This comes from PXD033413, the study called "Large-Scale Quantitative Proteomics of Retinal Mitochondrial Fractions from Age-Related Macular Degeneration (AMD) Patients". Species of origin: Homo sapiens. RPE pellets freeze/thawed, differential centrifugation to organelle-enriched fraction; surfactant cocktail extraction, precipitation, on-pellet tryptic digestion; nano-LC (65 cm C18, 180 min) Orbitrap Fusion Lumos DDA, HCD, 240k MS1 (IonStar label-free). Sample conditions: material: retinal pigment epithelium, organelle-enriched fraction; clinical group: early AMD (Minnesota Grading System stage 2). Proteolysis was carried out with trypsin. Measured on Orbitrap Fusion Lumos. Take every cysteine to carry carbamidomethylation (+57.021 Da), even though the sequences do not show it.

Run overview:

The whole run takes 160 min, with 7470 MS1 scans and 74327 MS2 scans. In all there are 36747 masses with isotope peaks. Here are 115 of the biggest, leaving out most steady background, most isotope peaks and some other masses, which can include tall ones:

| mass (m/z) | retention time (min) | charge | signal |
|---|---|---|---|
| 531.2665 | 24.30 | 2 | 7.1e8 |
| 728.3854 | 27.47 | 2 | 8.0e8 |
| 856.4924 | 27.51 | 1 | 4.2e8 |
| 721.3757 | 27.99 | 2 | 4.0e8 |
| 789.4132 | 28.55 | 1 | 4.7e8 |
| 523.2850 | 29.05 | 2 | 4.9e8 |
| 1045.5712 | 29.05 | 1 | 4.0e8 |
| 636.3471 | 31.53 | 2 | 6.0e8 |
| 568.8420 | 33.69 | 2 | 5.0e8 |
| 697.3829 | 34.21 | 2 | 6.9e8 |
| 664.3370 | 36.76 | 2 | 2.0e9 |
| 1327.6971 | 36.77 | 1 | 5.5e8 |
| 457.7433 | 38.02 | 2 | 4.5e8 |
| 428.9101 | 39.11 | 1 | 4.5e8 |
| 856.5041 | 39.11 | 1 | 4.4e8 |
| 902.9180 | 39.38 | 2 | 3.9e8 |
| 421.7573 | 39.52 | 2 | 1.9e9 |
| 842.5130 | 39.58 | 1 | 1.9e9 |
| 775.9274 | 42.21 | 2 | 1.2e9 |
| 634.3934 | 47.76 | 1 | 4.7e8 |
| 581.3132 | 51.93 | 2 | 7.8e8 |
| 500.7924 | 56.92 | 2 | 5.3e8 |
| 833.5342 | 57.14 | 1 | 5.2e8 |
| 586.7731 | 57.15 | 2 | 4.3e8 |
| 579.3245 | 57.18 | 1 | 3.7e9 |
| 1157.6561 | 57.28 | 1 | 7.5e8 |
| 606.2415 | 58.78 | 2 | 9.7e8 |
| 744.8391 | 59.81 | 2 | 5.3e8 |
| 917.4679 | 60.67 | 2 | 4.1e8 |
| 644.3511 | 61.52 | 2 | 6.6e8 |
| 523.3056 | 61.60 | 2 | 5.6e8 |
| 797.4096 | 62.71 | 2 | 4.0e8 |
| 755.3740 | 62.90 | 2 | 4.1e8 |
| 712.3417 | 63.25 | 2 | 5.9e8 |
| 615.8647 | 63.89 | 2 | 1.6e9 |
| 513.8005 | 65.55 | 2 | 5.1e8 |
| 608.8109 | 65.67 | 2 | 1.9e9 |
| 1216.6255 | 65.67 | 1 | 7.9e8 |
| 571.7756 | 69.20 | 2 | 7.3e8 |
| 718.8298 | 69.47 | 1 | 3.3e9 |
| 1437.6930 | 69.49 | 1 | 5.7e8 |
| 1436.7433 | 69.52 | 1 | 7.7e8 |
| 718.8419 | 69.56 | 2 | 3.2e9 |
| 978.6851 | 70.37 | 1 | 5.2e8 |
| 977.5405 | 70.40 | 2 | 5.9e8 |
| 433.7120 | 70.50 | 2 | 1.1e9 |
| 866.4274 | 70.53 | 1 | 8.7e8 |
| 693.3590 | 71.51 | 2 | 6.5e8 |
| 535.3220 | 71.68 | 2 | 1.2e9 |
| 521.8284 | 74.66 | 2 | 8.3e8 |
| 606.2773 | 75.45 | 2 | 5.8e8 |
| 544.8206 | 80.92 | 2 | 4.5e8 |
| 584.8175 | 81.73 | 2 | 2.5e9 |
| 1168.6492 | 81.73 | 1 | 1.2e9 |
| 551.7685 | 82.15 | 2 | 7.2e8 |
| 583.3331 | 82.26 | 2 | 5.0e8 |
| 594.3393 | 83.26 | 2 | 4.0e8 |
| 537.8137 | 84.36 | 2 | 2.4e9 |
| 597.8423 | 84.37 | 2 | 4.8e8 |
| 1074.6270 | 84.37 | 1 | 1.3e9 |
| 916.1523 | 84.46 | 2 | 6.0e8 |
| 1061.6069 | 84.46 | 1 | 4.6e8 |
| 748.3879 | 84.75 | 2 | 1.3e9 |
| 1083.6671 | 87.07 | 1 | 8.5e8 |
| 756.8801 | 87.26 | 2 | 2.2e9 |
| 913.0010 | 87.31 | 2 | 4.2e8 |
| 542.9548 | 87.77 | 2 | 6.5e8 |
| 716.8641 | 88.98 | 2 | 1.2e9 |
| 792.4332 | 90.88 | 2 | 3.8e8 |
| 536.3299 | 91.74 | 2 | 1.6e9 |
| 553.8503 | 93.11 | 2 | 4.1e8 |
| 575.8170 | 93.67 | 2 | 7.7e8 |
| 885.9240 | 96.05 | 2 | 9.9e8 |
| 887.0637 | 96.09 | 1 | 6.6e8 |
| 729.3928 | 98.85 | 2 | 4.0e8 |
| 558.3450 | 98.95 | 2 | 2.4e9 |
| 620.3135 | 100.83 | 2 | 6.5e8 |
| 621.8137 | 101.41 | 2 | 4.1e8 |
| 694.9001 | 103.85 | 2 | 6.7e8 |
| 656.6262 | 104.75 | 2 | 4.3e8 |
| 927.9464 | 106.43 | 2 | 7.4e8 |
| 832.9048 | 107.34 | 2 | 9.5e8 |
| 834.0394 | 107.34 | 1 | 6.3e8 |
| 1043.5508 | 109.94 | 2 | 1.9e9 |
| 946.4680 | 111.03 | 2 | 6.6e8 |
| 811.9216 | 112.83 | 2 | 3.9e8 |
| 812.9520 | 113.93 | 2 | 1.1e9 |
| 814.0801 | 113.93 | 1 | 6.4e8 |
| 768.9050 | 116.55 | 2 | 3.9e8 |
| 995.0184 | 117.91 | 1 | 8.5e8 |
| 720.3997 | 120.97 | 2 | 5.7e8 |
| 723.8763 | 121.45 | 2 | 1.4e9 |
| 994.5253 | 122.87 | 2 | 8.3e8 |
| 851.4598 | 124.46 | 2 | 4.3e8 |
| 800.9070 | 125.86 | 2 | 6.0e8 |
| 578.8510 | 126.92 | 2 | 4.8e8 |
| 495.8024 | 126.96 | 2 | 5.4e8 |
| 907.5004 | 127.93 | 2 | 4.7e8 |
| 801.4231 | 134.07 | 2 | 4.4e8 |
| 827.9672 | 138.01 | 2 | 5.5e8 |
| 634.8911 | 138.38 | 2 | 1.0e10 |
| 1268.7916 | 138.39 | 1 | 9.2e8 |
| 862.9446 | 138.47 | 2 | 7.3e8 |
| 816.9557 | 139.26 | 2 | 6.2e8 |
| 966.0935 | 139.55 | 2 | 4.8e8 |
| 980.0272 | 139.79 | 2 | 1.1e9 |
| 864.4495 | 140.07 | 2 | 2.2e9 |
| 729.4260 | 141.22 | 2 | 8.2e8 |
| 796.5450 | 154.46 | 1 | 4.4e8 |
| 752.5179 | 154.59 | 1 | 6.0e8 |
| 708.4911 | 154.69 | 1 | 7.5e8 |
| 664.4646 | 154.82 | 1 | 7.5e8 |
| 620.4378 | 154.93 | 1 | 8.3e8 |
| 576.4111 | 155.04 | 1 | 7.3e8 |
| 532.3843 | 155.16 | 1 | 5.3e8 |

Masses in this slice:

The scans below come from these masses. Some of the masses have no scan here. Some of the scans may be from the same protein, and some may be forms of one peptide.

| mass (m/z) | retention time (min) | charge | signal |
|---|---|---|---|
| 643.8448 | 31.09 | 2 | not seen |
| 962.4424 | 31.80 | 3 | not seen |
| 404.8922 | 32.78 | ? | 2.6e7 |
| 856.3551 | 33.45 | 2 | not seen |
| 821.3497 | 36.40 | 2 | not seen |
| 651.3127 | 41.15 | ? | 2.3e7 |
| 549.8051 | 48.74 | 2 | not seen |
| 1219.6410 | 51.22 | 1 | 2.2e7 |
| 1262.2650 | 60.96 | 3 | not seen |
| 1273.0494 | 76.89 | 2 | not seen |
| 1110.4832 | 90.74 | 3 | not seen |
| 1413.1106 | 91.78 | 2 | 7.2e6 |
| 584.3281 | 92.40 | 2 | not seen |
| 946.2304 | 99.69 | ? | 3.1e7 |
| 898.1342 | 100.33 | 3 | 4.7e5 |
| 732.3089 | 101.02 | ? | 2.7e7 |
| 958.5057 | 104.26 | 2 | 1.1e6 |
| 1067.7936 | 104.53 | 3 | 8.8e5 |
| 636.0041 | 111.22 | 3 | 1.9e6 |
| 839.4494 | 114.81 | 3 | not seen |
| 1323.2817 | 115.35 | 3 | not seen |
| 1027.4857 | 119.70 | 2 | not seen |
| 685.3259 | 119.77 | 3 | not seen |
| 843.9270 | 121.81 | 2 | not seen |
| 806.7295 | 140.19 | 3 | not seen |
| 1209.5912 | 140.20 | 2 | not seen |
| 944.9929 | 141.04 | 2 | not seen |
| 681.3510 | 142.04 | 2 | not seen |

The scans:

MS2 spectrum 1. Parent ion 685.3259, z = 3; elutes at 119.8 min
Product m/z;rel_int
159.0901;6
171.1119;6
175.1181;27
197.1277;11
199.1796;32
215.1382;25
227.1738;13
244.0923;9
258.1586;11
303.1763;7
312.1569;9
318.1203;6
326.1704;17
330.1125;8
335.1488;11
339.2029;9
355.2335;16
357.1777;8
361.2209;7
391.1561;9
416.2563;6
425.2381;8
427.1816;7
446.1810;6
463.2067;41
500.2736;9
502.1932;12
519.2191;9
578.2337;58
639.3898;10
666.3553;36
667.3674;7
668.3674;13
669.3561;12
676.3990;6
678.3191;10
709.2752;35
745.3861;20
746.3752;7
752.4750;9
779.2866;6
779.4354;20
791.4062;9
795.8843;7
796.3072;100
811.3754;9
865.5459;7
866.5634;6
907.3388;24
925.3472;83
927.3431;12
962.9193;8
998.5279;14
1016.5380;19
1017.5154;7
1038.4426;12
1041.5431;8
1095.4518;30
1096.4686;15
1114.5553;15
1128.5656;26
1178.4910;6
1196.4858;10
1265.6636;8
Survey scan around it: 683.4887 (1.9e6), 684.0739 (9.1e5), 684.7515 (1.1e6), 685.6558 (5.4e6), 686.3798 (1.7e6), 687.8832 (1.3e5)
Hits:
- LLQFQDLTGIESMDQCR (near certain)
Fragment matches: 171.1119 = internal GI; 175.1181 = y1; 197.1277 = internal LT-H2O; 199.1796 = a2; 215.1382 = internal LT; 227.1738 = b2; 244.0923 = internal QD; 318.1203 = y2-NH3; 335.1488 = y2; 355.2335 = b3; 357.1777 = internal QDL; 446.1810 = y3-NH3; 463.2067 = y3; 519.2191 = internal QFQD; 578.2337 = y4; 709.2752 = y5; 745.3861 = b6; 779.2866 = y6-NH3; 796.3072 = y6; 907.3388 = y7-H2O; 925.3472 = y7; 998.5279 = b9-H2O; 1016.5380 = b9; 1095.4518 = y9; 1178.4910 = y10-H2O

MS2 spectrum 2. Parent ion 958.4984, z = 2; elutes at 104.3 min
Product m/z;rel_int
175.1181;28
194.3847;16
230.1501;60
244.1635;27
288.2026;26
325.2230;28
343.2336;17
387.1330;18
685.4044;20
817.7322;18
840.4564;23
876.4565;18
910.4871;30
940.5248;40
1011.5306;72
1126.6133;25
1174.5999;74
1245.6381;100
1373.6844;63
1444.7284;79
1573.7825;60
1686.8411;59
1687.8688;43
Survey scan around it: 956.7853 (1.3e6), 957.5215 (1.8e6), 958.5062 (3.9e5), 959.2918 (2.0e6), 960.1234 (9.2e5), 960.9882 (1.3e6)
Hits:
- TKLEAQAYTAYLSGMLR (near certain)
Fragment matches: 175.1181 = y1; 230.1501 = b2; 288.2026 = y2; 325.2230 = b3-H2O; 343.2336 = b3; 910.4871 = y8; 1011.5306 = y9; 1174.5999 = y10; 1245.6381 = y11; 1373.6844 = y12; 1444.7284 = y13; 1573.7825 = y14; 1686.8411 = y15

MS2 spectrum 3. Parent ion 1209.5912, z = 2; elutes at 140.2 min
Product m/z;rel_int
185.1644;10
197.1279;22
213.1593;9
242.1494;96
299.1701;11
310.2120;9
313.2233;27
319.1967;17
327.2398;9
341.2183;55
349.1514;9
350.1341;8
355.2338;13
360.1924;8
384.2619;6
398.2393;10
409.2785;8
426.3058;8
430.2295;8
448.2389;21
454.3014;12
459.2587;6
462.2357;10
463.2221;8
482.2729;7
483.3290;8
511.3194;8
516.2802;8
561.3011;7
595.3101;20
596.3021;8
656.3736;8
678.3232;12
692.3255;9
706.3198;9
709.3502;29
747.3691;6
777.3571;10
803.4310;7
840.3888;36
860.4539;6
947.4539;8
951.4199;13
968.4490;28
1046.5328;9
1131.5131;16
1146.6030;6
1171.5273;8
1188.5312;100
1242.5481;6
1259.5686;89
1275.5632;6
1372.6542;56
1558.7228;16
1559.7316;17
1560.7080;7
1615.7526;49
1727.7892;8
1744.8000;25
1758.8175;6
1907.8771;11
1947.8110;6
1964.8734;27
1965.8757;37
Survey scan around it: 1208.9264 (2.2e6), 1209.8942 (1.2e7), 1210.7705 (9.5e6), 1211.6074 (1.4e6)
Hits:
- GALVLGYEGWLAGYQMNFETAK (near certain)
Fragment matches: 185.1644 = internal LV-CO; 213.1593 = internal LV; 242.1494 = b3; 313.2233 = a4; 319.1967 = y3; 341.2183 = b4; 349.1514 = internal GYQ; 350.1341 = internal GYE; 426.3058 = a5; 430.2295 = y4-H2O; 448.2389 = y4; 454.3014 = b5; 483.3290 = a6; 511.3194 = b6; 595.3101 = y5; 656.3736 = b7-H2O; 678.3232 = y12-NH3^2+; 692.3255 = y6-NH3; 709.3502 = y6; 803.4310 = b8; 840.3888 = y7; 860.4539 = b9; 951.4199 = y8-NH3; 968.4490 = y8; 1046.5328 = b10; 1131.5131 = y9; 1188.5312 = y10; 1242.5481 = y11-NH3; 1259.5686 = y11; 1372.6542 = y12; 1558.7228 = y13; 1559.7316 = y13 M+1; 1615.7526 = y14; 1744.8000 = y15; 1907.8771 = y16; 1964.8734 = y17; 1965.8757 = y17 M+1

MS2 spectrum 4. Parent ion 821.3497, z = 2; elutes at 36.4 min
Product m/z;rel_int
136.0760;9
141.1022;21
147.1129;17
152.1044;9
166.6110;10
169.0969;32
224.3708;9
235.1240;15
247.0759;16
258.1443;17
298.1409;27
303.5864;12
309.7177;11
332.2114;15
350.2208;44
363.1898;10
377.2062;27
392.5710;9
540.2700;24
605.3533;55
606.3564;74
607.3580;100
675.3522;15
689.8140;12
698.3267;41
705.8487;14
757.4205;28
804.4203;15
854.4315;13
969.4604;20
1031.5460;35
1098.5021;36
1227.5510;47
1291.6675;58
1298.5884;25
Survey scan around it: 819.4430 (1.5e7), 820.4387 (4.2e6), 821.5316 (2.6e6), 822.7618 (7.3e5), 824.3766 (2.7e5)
Hits:
- MDPAEEDTNVYTEK (near certain)
Fragment matches: 136.0760 = immonium Y; 147.1129 = y1; 247.0759 = b2; 258.1443 = y2-H2O; 298.1409 = internal PAE; 377.2062 = y3; 540.2700 = y4; 689.8140 = y12-NH3^2+; 698.3267 = y12^2+; 854.4315 = y7; 969.4604 = y8; 1098.5021 = y9; 1227.5510 = y10; 1298.5884 = y11

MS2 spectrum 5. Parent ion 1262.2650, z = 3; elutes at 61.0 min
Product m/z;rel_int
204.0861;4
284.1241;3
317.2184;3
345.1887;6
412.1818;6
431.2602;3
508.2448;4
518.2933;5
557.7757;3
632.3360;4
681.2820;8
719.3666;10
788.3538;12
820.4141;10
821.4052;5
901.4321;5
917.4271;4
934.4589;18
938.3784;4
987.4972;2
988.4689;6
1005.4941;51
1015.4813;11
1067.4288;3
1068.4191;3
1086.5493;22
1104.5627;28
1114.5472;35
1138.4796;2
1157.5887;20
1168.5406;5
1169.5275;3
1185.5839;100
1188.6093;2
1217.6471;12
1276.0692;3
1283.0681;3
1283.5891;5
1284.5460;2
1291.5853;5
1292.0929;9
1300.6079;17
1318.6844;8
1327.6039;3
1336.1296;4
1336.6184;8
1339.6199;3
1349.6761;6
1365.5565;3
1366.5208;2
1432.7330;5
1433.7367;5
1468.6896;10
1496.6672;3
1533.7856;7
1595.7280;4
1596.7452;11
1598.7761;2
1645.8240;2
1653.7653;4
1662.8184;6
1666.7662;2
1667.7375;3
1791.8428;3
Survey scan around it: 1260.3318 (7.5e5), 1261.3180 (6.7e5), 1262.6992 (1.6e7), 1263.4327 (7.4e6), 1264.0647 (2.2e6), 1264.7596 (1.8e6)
Hits:
- STRPGSSDINVAPGEQGPDQEETNTLVANTSNSNGLK (near certain)
Fragment matches: 284.1241 = internal PGE; 317.2184 = y3; 345.1887 = b3; 412.1818 = internal PGEQ; 431.2602 = y4; 508.2448 = b10^2+; 518.2933 = y5; 557.7757 = b11^2+; 632.3360 = y6; 719.3666 = y7; 788.3538 = b8; 820.4141 = y8; 901.4321 = b9; 917.4271 = y9-NH3; 934.4589 = y9; 987.4972 = y10-H2O; 988.4689 = y10-NH3; 1005.4941 = y10; 1015.4813 = b10; 1086.5493 = y11-H2O; 1104.5627 = y11; 1114.5472 = b11; 1157.5887 = a12; 1185.5839 = b12; 1217.6471 = y12; 1276.0692 = b25-NH3^2+; 1291.5853 = y25-H2O^2+; 1292.0929 = y25-NH3^2+; 1300.6079 = y25^2+; 1318.6844 = y13; 1327.6039 = y26-NH3^2+; 1336.1296 = y26^2+; 1432.7330 = y14; 1433.7367 = y14 M+1; 1468.6896 = b15; 1533.7856 = y15; 1596.7452 = b16; 1653.7653 = b17; 1662.8184 = y16

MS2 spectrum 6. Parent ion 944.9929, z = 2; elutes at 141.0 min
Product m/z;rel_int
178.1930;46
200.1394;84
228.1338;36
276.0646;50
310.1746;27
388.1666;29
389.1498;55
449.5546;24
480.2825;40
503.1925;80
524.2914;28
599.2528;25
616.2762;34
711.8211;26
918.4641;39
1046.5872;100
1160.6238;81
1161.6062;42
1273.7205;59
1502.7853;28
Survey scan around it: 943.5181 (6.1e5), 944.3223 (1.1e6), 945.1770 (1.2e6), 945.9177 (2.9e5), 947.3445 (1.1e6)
Hits:
- NLCDILNPLDQLGIYK (near certain)
Fragment matches: 200.1394 = a2; 228.1338 = b2; 276.0646 = internal CD; 310.1746 = y2; 388.1666 = b3; 389.1498 = internal LCD; 480.2825 = y4; 503.1925 = b4; 599.2528 = b5-NH3; 616.2762 = b5; 1046.5872 = y9; 1160.6238 = y10; 1273.7205 = y11

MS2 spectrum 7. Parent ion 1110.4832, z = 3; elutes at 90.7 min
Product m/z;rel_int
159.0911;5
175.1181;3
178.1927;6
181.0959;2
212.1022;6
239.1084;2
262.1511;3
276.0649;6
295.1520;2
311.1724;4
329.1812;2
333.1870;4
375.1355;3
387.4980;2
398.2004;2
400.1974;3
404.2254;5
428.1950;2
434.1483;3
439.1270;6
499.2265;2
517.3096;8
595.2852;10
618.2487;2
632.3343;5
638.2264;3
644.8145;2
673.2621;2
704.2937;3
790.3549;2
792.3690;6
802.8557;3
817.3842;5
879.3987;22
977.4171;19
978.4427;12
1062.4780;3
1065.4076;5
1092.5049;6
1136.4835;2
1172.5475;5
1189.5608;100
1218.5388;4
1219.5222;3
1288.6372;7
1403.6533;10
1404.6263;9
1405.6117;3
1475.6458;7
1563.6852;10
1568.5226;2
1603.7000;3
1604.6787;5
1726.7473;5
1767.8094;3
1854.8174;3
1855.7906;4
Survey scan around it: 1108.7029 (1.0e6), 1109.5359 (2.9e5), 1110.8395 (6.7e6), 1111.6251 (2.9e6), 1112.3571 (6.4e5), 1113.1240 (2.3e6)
Hits:
- KAESQCLCPSGWAGAYCDVPNVSCDIAASR (near certain)
Fragment matches: 159.0911 = immonium W; 175.1181 = y1; 212.1022 = internal PN; 262.1511 = y2; 276.0649 = internal CD; 311.1724 = b3-H2O; 329.1812 = b3; 333.1870 = y3; 375.1355 = internal CDV; 398.2004 = b4-H2O; 400.1974 = b7-H2O^2+; 404.2254 = y4; 428.1950 = internal PSGW; 439.1270 = internal YCD; 499.2265 = internal PSGWA; 517.3096 = y5; 595.2852 = y11^2+; 632.3343 = y6; 644.8145 = y12^2+; 673.2621 = internal PNVSCD; 704.2937 = b6; 792.3690 = y7; 817.3842 = b7; 879.3987 = y8; 977.4171 = b8; 1092.5049 = y10; 1172.5475 = y11-NH3; 1189.5608 = y11; 1218.5388 = b11; 1288.6372 = y12; 1403.6533 = y13; 1475.6458 = b13; 1563.6852 = y14; 1603.7000 = b15; 1726.7473 = y15; 1854.8174 = y17

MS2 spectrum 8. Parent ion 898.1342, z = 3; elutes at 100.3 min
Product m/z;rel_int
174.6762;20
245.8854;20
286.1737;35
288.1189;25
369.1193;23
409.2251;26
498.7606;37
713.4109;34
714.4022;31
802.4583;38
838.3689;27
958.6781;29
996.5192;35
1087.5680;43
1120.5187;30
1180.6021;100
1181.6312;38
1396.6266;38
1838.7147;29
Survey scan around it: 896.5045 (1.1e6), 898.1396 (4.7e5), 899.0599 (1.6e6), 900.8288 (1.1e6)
Hits:
- LANGLHPVPMGPSGALPSPDAPCLPVK (toss-up)
Fragment matches: 498.7606 = y9^2+; 713.4109 = y6; 802.4583 = b8; 996.5192 = y9; 1087.5680 = b11; 1180.6021 = y11

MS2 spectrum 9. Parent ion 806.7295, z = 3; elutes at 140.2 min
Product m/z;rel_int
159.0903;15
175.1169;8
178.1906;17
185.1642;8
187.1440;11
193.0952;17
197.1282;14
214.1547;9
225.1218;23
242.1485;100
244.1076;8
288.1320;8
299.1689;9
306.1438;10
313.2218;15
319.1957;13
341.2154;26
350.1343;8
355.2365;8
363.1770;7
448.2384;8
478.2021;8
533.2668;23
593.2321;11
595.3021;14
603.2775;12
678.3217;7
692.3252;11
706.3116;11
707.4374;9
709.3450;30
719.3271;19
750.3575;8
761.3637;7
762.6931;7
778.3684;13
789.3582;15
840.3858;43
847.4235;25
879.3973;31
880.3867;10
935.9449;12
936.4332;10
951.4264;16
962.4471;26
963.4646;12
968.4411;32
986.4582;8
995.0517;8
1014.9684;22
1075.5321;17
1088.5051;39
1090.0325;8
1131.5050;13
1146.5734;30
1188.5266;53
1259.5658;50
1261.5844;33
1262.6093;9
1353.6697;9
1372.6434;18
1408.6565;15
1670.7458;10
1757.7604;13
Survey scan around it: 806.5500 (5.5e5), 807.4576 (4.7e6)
The same neutral mass as scan 3, at another charge and at about the same time. The peaks in common include that scan's y5, y6, y7, y8, y9, y10, y11 and y12.
Hits:
- GALVLGYEGWLAGYQMNFETAK (near certain)
Fragment matches: 159.0903 = immonium W; 214.1547 = a3; 242.1485 = b3; 244.1076 = internal GW; 313.2218 = a4; 319.1957 = y3; 341.2154 = b4; 350.1343 = internal GYE; 448.2384 = y4; 595.3021 = y5; 678.3217 = y12-NH3^2+; 692.3252 = y6-NH3; 709.3450 = y6; 840.3858 = y7; 951.4264 = y8-NH3; 968.4411 = y8; 1131.5050 = y9; 1188.5266 = y10; 1259.5658 = y11; 1372.6434 = y12
Probably mixed in: IQFGTLSDFFDALDKADETQR/3 at m/z 806.39, with 175.1169 = y1; 533.2668 = y4; 719.3271 = y6; 847.4235 = y7; 962.4471 = y8; 1075.5321 = y9; 1146.5734 = y10; 1261.5844 = y11; 1408.6565 = y12; 1670.7458 = y14

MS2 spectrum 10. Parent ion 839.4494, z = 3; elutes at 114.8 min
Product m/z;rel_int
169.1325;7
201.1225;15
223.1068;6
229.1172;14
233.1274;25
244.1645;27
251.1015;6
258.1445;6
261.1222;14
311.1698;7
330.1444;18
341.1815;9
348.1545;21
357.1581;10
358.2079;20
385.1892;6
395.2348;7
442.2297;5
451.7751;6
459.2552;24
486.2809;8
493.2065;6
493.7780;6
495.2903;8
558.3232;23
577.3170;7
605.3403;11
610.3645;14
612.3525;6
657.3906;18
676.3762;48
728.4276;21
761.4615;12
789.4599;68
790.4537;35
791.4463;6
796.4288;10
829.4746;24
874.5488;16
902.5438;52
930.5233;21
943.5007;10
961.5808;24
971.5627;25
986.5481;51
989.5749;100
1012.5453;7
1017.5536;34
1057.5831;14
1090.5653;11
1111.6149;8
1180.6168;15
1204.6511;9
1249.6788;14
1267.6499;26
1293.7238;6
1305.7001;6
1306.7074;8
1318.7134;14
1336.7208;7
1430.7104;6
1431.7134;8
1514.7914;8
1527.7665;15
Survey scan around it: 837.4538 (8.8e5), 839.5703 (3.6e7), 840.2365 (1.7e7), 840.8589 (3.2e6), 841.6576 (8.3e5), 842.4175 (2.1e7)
Hits:
- RYTIAALLSPYSYSTTAVVTNPK (near certain)
Fragment matches: 201.1225 = internal LS; 223.1068 = internal YS-CO; 233.1274 = internal PY-CO; 244.1645 = y2; 251.1015 = internal YS; 261.1222 = internal PY; 330.1444 = internal SPY-H2O; 341.1815 = y3-NH3; 348.1545 = internal SPY; 358.2079 = y3; 395.2348 = b7^2+; 442.2297 = y4-NH3; 451.7751 = b8^2+; 459.2552 = y4; 486.2809 = b9-H2O^2+; 495.2903 = b9^2+; 558.3232 = y5; 605.3403 = b5; 657.3906 = y6; 676.3762 = b6; 728.4276 = y7; 761.4615 = a7; 789.4599 = b7; 829.4746 = y8; 874.5488 = a8; 902.5438 = b8; 930.5233 = y9; 961.5808 = a9; 971.5627 = b9-H2O; 989.5749 = b9; 1017.5536 = y10; 1090.5653 = y21-NH3^2+; 1180.6168 = y11; 1249.6788 = b11; 1267.6499 = y12; 1318.7134 = b12-H2O; 1336.7208 = b12; 1430.7104 = y13; 1431.7134 = y13 M+1; 1527.7665 = y14
Probably mixed in: VETGVLKPGMVVTFAPVNVTTEVK/3 at m/z 839.13, with 229.1172 = b2; 577.3170 = y5; 986.5481 = y9; 1012.5453 = b10; 1057.5831 = y10; 1111.6149 = b11; 1204.6511 = y11; 1305.7001 = y12

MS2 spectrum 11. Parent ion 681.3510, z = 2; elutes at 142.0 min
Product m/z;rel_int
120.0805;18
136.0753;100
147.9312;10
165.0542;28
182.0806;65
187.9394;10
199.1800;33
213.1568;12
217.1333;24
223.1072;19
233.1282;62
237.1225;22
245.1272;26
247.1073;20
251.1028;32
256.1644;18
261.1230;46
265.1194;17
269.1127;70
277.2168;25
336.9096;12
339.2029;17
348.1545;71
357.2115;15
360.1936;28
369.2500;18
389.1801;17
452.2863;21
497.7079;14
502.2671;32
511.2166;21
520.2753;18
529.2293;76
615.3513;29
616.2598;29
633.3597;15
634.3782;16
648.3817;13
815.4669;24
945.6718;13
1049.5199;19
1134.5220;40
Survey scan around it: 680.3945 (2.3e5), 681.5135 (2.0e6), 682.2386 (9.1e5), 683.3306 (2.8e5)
Hits:
- YTIAALLSPYSY (near certain)
Fragment matches: 136.0753 = immonium Y; 182.0806 = y1; 233.1282 = internal PY-CO; 237.1225 = a2; 247.1073 = b2-H2O; 251.1028 = y2-H2O; 256.1644 = internal IAA; 261.1230 = internal PY; 265.1194 = b2; 269.1127 = y2; 348.1545 = internal SPY; 357.2115 = internal TIAA; 360.1936 = b3-H2O; 369.2500 = internal IAAL; 502.2671 = b5-H2O; 511.2166 = y4-H2O; 520.2753 = b5; 529.2293 = y4; 615.3513 = b6-H2O; 616.2598 = y5; 633.3597 = b6; 815.4669 = b8-H2O

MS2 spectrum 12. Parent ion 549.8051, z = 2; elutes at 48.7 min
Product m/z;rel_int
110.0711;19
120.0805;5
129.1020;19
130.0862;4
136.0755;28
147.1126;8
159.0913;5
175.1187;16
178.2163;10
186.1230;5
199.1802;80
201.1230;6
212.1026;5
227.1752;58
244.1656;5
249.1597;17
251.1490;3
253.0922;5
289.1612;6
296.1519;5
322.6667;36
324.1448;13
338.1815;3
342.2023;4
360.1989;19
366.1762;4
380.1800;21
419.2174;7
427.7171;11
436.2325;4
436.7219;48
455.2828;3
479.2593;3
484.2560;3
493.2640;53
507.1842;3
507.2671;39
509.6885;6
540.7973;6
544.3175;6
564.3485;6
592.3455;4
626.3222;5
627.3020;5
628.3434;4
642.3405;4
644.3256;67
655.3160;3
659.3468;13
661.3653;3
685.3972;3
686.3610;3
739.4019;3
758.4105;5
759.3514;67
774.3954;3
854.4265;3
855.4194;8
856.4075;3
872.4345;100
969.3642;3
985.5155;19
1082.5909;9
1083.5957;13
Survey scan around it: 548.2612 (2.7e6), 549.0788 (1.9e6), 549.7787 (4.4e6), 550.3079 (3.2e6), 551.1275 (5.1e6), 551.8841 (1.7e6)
Hits:
- ILLDHFANR (near certain)
Fragment matches: 110.0711 = immonium H; 120.0805 = immonium F; 175.1187 = y1; 199.1802 = a2; 227.1752 = b2; 253.0922 = internal DH; 289.1612 = y2; 322.6667 = y5^2+; 342.2023 = internal LLD; 360.1989 = y3; 366.1762 = internal LDH; 380.1800 = y6^2+; 427.7171 = y7-H2O^2+; 436.7219 = y7^2+; 455.2828 = b4; 479.2593 = internal LLDH; 484.2560 = y8-H2O^2+; 493.2640 = y8^2+; 507.2671 = y4; 540.7973 = precursor-H2O^2+; 564.3485 = a5; 592.3455 = b5; 627.3020 = y5-NH3; 644.3256 = y5; 759.3514 = y6; 854.4265 = y7-H2O; 872.4345 = y7; 985.5155 = y8

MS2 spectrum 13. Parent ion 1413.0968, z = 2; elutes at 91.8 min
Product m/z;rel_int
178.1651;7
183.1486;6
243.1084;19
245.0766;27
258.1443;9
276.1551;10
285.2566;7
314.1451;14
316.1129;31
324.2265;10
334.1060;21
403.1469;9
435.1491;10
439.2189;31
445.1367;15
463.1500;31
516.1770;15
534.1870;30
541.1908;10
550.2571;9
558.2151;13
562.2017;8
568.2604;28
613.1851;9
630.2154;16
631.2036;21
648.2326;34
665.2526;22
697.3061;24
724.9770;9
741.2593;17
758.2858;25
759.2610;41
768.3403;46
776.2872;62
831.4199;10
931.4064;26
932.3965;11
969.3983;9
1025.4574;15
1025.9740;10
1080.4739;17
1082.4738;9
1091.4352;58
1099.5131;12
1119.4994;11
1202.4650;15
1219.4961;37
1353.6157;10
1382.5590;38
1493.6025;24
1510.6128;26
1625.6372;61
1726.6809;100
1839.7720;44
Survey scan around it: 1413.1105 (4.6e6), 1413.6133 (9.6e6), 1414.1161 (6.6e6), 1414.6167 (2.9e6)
Hits:
- SMDEANQPLLTDQYQCYAEEYEK (near certain)
Fragment matches: 243.1084 = internal NQ; 245.0766 = internal DE; 258.1443 = y2-H2O; 276.1551 = y2; 314.1451 = internal ANQ; 316.1129 = internal DEA; 324.2265 = internal PLL; 334.1060 = b3; 439.2189 = y3; 445.1367 = b4-H2O; 463.1500 = b4; 516.1770 = b5-H2O; 534.1870 = b5; 550.2571 = y4-H2O; 568.2604 = y4; 630.2154 = b6-H2O; 631.2036 = b6-NH3; 648.2326 = b6; 697.3061 = y5; 758.2858 = b7-H2O; 759.2610 = b7-NH3; 768.3403 = y6; 776.2872 = b7; 931.4064 = y7; 969.3983 = b9-NH3; 1025.4574 = y16^2+; 1080.4739 = y17-H2O^2+; 1082.4738 = b10-NH3; 1091.4352 = y8; 1099.5131 = b10; 1202.4650 = y9-NH3; 1219.4961 = y9; 1382.5590 = y10; 1493.6025 = y11-NH3; 1510.6128 = y11; 1625.6372 = y12; 1726.6809 = y13; 1839.7720 = y14

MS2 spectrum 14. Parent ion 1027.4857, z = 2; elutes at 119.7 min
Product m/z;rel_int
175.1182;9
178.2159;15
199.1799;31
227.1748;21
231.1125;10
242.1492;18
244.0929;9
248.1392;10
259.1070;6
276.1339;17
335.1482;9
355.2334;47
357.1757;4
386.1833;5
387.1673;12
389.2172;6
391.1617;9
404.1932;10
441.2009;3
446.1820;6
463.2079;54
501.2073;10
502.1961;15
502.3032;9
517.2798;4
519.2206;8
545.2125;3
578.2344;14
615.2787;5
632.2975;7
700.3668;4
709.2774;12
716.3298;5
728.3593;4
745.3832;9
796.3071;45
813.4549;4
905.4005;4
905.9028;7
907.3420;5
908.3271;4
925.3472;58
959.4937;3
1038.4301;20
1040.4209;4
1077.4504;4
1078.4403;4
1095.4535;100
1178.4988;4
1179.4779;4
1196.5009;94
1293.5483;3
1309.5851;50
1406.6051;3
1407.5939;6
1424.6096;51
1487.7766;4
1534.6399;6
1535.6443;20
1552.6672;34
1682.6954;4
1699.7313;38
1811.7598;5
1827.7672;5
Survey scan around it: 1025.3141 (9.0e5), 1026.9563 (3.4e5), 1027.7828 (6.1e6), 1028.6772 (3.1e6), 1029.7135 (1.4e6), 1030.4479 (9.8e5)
The same neutral mass as scan 1, in a different charge state and at about the same time. The peaks in common include scan 1's y1, y2, y3, y4, y5, y6, y7 and y9.
Hits:
- LLQFQDLTGIESMDQCR (near certain)
Fragment matches: 175.1182 = y1; 199.1799 = a2; 227.1748 = b2; 242.1492 = internal LQ; 244.0929 = internal QD; 248.1392 = internal QF-CO; 276.1339 = internal QF; 335.1482 = y2; 355.2334 = b3; 357.1757 = internal QDL; 389.2172 = internal LQF; 391.1617 = internal FQD; 404.1932 = internal QFQ; 446.1820 = y3-NH3; 463.2079 = y3; 502.3032 = b4; 519.2206 = internal QFQD; 578.2344 = y4; 709.2774 = y5; 728.3593 = b6-NH3; 745.3832 = b6; 796.3071 = y6; 905.4005 = y15-H2O^2+; 905.9028 = y15-H2O^2+ M+1; 907.3420 = y7-H2O; 908.3271 = y7-NH3; 925.3472 = y7; 1038.4301 = y8; 1077.4504 = y9-H2O; 1095.4535 = y9; 1178.4988 = y10-H2O; 1179.4779 = y10-NH3; 1196.5009 = y10; 1309.5851 = y11; 1406.6051 = y12-H2O; 1407.5939 = y12-NH3; 1424.6096 = y12; 1535.6443 = y13-NH3; 1552.6672 = y13; 1682.6954 = y14-NH3; 1699.7313 = y14

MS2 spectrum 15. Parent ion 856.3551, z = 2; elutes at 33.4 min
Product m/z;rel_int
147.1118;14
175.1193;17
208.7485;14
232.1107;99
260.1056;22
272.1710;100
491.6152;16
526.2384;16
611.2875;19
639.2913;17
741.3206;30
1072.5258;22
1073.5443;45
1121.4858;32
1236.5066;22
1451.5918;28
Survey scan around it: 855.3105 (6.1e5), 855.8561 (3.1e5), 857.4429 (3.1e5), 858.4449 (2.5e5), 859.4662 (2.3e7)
Hits:
- CVNTDGAFHCECLK with an M+1 precursor (very likely)
Fragment matches: 147.1118 = y1; 232.1107 = a2; 260.1056 = b2; 1121.4858 = y9; 1236.5066 = y10; 1451.5918 = y12

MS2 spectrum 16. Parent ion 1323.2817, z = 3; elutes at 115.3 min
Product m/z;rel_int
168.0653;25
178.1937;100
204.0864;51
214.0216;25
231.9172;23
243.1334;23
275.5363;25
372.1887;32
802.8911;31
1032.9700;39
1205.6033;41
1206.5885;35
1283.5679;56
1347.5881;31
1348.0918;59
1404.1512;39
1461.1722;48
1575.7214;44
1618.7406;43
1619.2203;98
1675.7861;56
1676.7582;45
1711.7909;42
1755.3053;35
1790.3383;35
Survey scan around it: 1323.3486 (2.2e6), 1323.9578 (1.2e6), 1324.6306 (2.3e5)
Hits:
- ELFASALSNDLLQNCQVSEEDGRGEPAMESSQ(deam)IVSR (toss-up)
Fragment matches: 243.1334 = b2; 372.1887 = b3-H2O; 802.8911 = y15^2+; 1032.9700 = y19^2+; 1205.6033 = y11; 1283.5679 = y23^2+; 1347.5881 = y24^2+; 1348.0918 = y24^2+ M+1; 1404.1512 = y25^2+; 1618.7406 = y29^2+

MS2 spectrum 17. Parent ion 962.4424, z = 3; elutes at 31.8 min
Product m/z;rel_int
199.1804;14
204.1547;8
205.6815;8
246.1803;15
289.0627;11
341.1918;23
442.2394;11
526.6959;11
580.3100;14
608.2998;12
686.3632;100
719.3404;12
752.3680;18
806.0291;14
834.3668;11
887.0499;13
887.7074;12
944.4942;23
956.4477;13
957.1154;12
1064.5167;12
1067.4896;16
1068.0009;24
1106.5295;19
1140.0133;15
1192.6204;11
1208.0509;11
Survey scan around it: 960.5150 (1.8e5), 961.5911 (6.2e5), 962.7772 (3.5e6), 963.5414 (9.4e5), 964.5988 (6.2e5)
Hits:
- ILEDHGSPAGEIDDEDKDKDETETVK (very likely)
Fragment matches: 199.1804 = a2; 246.1803 = y2; 580.3100 = a5; 608.2998 = b5; 752.3680 = b7; 956.4477 = precursor-H2O^3+; 1064.5167 = y9; 1067.4896 = y19^2+; 1106.5295 = b11; 1192.6204 = y10; 1208.0509 = y22^2+

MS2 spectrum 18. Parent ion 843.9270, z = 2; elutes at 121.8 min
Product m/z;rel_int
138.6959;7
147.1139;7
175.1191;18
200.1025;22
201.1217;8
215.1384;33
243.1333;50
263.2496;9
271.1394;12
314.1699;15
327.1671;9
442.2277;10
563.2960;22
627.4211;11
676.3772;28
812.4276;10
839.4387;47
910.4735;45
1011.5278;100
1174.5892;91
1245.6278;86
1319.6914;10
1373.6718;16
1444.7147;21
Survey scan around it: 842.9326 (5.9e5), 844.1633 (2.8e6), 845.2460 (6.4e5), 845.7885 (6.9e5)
Against scan 2, this peptide measures about 229.14 Da lighter. Shared peaks include scan 2's y1, y8, y9, y10, y11, y12 and y13.
Hits:
- LEAQAYTAYLSGMLR (near certain)
Fragment matches: 175.1191 = y1; 200.1025 = internal AQ; 201.1217 = internal LS; 215.1384 = a2; 243.1333 = b2; 271.1394 = internal AQA; 314.1699 = b3; 442.2277 = b4; 563.2960 = y5; 676.3772 = y6; 839.4387 = y7; 910.4735 = y8; 1011.5278 = y9; 1174.5892 = y10; 1245.6278 = y11; 1373.6718 = y12; 1444.7147 = y13

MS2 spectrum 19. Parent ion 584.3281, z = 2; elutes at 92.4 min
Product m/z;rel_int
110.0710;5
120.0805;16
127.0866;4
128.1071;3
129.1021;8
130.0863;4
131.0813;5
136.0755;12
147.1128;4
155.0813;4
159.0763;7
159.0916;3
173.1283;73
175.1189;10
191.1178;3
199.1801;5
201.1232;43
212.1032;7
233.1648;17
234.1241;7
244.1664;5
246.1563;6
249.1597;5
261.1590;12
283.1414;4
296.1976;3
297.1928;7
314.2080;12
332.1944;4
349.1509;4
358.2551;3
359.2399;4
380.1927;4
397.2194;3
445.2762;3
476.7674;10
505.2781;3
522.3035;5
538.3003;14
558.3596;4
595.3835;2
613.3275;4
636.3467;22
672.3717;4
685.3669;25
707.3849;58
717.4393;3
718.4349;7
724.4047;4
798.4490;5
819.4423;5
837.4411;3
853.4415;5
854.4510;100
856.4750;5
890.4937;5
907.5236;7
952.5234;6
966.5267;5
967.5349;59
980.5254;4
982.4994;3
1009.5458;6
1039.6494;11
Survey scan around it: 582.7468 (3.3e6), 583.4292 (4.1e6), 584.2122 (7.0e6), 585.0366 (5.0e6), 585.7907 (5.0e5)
Hits:
- SIIFANYIAR (near certain)
Fragment matches: 120.0805 = immonium F; 136.0755 = immonium Y; 173.1283 = a2; 175.1189 = y1; 201.1232 = b2; 233.1648 = internal IF-CO; 246.1563 = y2; 261.1590 = internal IF; 296.1976 = b3-H2O; 314.2080 = b3; 332.1944 = internal IFA; 349.1509 = internal ANY; 359.2399 = y3; 505.2781 = y4-NH3; 522.3035 = y4; 636.3467 = y5; 707.3849 = y6; 854.4510 = y7; 967.5349 = y8

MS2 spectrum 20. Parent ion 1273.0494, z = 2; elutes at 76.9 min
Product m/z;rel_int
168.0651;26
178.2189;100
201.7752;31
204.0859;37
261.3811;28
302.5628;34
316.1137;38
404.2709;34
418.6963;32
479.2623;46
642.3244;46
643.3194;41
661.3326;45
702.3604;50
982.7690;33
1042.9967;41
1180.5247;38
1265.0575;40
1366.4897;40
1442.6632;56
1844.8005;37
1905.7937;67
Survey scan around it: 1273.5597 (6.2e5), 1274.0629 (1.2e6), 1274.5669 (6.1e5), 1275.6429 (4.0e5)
Hits:
- ELVHYYEQTSDMMTDAVNENR (toss-up)
Fragment matches: 479.2623 = b4; 642.3244 = b5; 702.3604 = y6; 1180.5247 = y10

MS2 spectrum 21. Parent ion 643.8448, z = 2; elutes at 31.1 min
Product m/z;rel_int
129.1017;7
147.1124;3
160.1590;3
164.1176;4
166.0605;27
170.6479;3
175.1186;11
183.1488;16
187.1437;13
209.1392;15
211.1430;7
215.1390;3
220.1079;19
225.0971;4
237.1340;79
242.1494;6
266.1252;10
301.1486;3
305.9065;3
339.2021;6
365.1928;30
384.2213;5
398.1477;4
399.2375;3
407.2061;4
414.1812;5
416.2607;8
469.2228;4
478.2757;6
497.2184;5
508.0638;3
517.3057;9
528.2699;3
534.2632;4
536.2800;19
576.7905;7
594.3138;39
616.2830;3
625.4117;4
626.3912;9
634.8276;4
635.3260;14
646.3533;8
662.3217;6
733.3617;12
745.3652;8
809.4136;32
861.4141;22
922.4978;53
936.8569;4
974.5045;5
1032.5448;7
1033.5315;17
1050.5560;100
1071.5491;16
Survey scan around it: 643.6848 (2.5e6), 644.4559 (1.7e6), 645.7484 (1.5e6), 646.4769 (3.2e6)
Hits:
- VHQLYETIQR (near certain)
Fragment matches: 175.1186 = y1; 187.1437 = internal TI-CO; 209.1392 = a2; 215.1390 = internal TI; 237.1340 = b2; 242.1494 = internal QL; 266.1252 = internal HQ; 365.1928 = b3; 399.2375 = y3-NH3; 416.2607 = y3; 478.2757 = b4; 517.3057 = y4; 594.3138 = y9^2+; 635.3260 = precursor-NH3^2+; 646.3533 = y5; 809.4136 = y6; 922.4978 = y7; 1032.5448 = y8-H2O; 1033.5315 = y8-NH3; 1050.5560 = y8

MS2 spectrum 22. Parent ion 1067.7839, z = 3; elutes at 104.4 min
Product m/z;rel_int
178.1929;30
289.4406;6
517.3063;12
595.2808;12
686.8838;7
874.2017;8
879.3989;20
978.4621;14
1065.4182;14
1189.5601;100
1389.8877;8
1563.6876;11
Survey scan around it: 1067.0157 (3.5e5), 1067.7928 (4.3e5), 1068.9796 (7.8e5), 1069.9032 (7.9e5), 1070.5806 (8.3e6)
Compared with scan 7, this peptide measures about 128.10 Da lighter. Shared peaks include scan 7's y5, y8, y11, y11^2+ and y14.
Hits:
- AESQCLCPSGWAGAYCDVPNVSCDIAASR (toss-up)
Fragment matches: 517.3063 = y5; 595.2808 = y11^2+; 879.3989 = y8; 978.4621 = y9; 1189.5601 = y11; 1563.6876 = y14

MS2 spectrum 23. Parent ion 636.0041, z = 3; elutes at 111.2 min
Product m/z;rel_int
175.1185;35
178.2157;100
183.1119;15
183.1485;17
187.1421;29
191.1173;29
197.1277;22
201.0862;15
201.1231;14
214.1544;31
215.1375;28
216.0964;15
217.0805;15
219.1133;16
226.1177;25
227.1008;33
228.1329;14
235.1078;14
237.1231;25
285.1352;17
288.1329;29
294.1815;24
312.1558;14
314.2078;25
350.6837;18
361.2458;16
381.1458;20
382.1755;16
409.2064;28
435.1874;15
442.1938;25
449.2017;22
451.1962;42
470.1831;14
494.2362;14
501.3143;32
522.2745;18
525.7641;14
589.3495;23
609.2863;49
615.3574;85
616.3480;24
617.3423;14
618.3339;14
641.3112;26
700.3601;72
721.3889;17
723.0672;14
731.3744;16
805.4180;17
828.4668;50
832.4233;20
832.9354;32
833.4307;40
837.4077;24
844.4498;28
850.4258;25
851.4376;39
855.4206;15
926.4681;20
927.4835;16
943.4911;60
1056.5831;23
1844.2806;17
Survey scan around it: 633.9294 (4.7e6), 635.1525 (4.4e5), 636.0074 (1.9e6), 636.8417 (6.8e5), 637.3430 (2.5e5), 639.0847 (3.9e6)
Hits:
- QLPPVDAELDNVNNVLR (near certain)
Fragment matches: 175.1185 = y1; 214.1544 = a2; 294.1815 = internal PPV; 312.1558 = internal PVD; 409.2064 = internal PPVD; 501.3143 = y4; 609.2863 = internal PPVDAE; 615.3574 = y5; 721.3889 = b7; 828.4668 = y7; 832.4233 = b8-H2O; 832.9354 = y15^2+; 833.4307 = y15^2+ M+1; 850.4258 = b8; 926.4681 = y8-NH3; 943.4911 = y8; 1056.5831 = y9

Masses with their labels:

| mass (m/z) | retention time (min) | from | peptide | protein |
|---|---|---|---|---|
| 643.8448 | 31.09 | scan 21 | VHQLYETIQR | DCTN2 |
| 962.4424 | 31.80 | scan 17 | ILEDHGSPAGEIDDEDKDKDETETVK | PCM1 |
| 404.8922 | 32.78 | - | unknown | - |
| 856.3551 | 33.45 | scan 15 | CVNTDGAFHCECLK with an M+1 precursor | NOTCH2 |
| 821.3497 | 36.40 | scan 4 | MDPAEEDTNVYTEK | SDC2 |
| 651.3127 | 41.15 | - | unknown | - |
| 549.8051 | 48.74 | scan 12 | ILLDHFANR | NOTCH2 (or a close relative) |
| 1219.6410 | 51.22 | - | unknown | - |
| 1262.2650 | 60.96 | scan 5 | STRPGSSDINVAPGEQGPDQEETNTLVANTSNSNGLK | SLC30A1 |
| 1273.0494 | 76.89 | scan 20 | ELVHYYEQTSDMMTDAVNENR (uncertain) | PCM1, if the peptide is right |
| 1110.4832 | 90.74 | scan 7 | KAESQCLCPSGWAGAYCDVPNVSCDIAASR | NOTCH2 |
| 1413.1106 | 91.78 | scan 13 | SMDEANQPLLTDQYQCYAEEYEK | TYRP1 |
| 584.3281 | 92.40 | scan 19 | SIIFANYIAR | RRAGA (or a close relative) |
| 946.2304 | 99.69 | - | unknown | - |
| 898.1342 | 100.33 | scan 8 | LANGLHPVPMGPSGALPSPDAPCLPVK (uncertain) | SASH1, if the peptide is right |
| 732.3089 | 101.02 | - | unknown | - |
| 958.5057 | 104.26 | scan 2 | TKLEAQAYTAYLSGMLR | SRP68 |
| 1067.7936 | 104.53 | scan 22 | AESQCLCPSGWAGAYCDVPNVSCDIAASR (uncertain) | NOTCH2, if the peptide is right |
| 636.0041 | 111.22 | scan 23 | QLPPVDAELDNVNNVLR | PROM1 |
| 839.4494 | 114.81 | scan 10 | RYTIAALLSPYSYSTTAVVTNPK | TTR |
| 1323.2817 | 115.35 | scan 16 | ELFASALSNDLLQNCQVSEEDGRGEPAMESSQ(deam)IVSR (uncertain) | PCM1, if the peptide is right |
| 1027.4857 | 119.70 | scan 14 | LLQFQDLTGIESMDQCR | FAF2 |
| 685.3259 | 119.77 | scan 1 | LLQFQDLTGIESMDQCR | FAF2 |
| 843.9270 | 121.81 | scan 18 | LEAQAYTAYLSGMLR | SRP68 |
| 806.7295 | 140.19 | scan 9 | GALVLGYEGWLAGYQMNFETAK | VDAC1 |
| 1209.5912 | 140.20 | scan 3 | GALVLGYEGWLAGYQMNFETAK | VDAC1 |
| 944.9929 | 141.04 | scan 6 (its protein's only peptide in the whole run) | NLCDILNPLDQLGIYK | PEX11A (rests on one peptide) |
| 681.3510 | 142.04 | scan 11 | YTIAALLSPYSY | TTR |

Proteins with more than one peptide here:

- Scans 2 and 18: 2 peptides of Signal recognition particle subunit SRP68 (SRP68, Q9UHB9). These scans cover residues 182-198 of its 627 residues.
- Scans 7, 12 and 15: 3 peptides of Neurogenic locus notch homolog protein 2 (NOTCH2, Q04721). These scans cover residues 433-446, 1082-1111 and 2028-2036 of its 2471 residues. 1 of the peptides could also come from a close relative. Scan 22 may belong here too.
- Scans 10 and 11: 2 peptides of Transthyretin (TTR, P02766). These scans cover residues 124-146 of its 147 residues.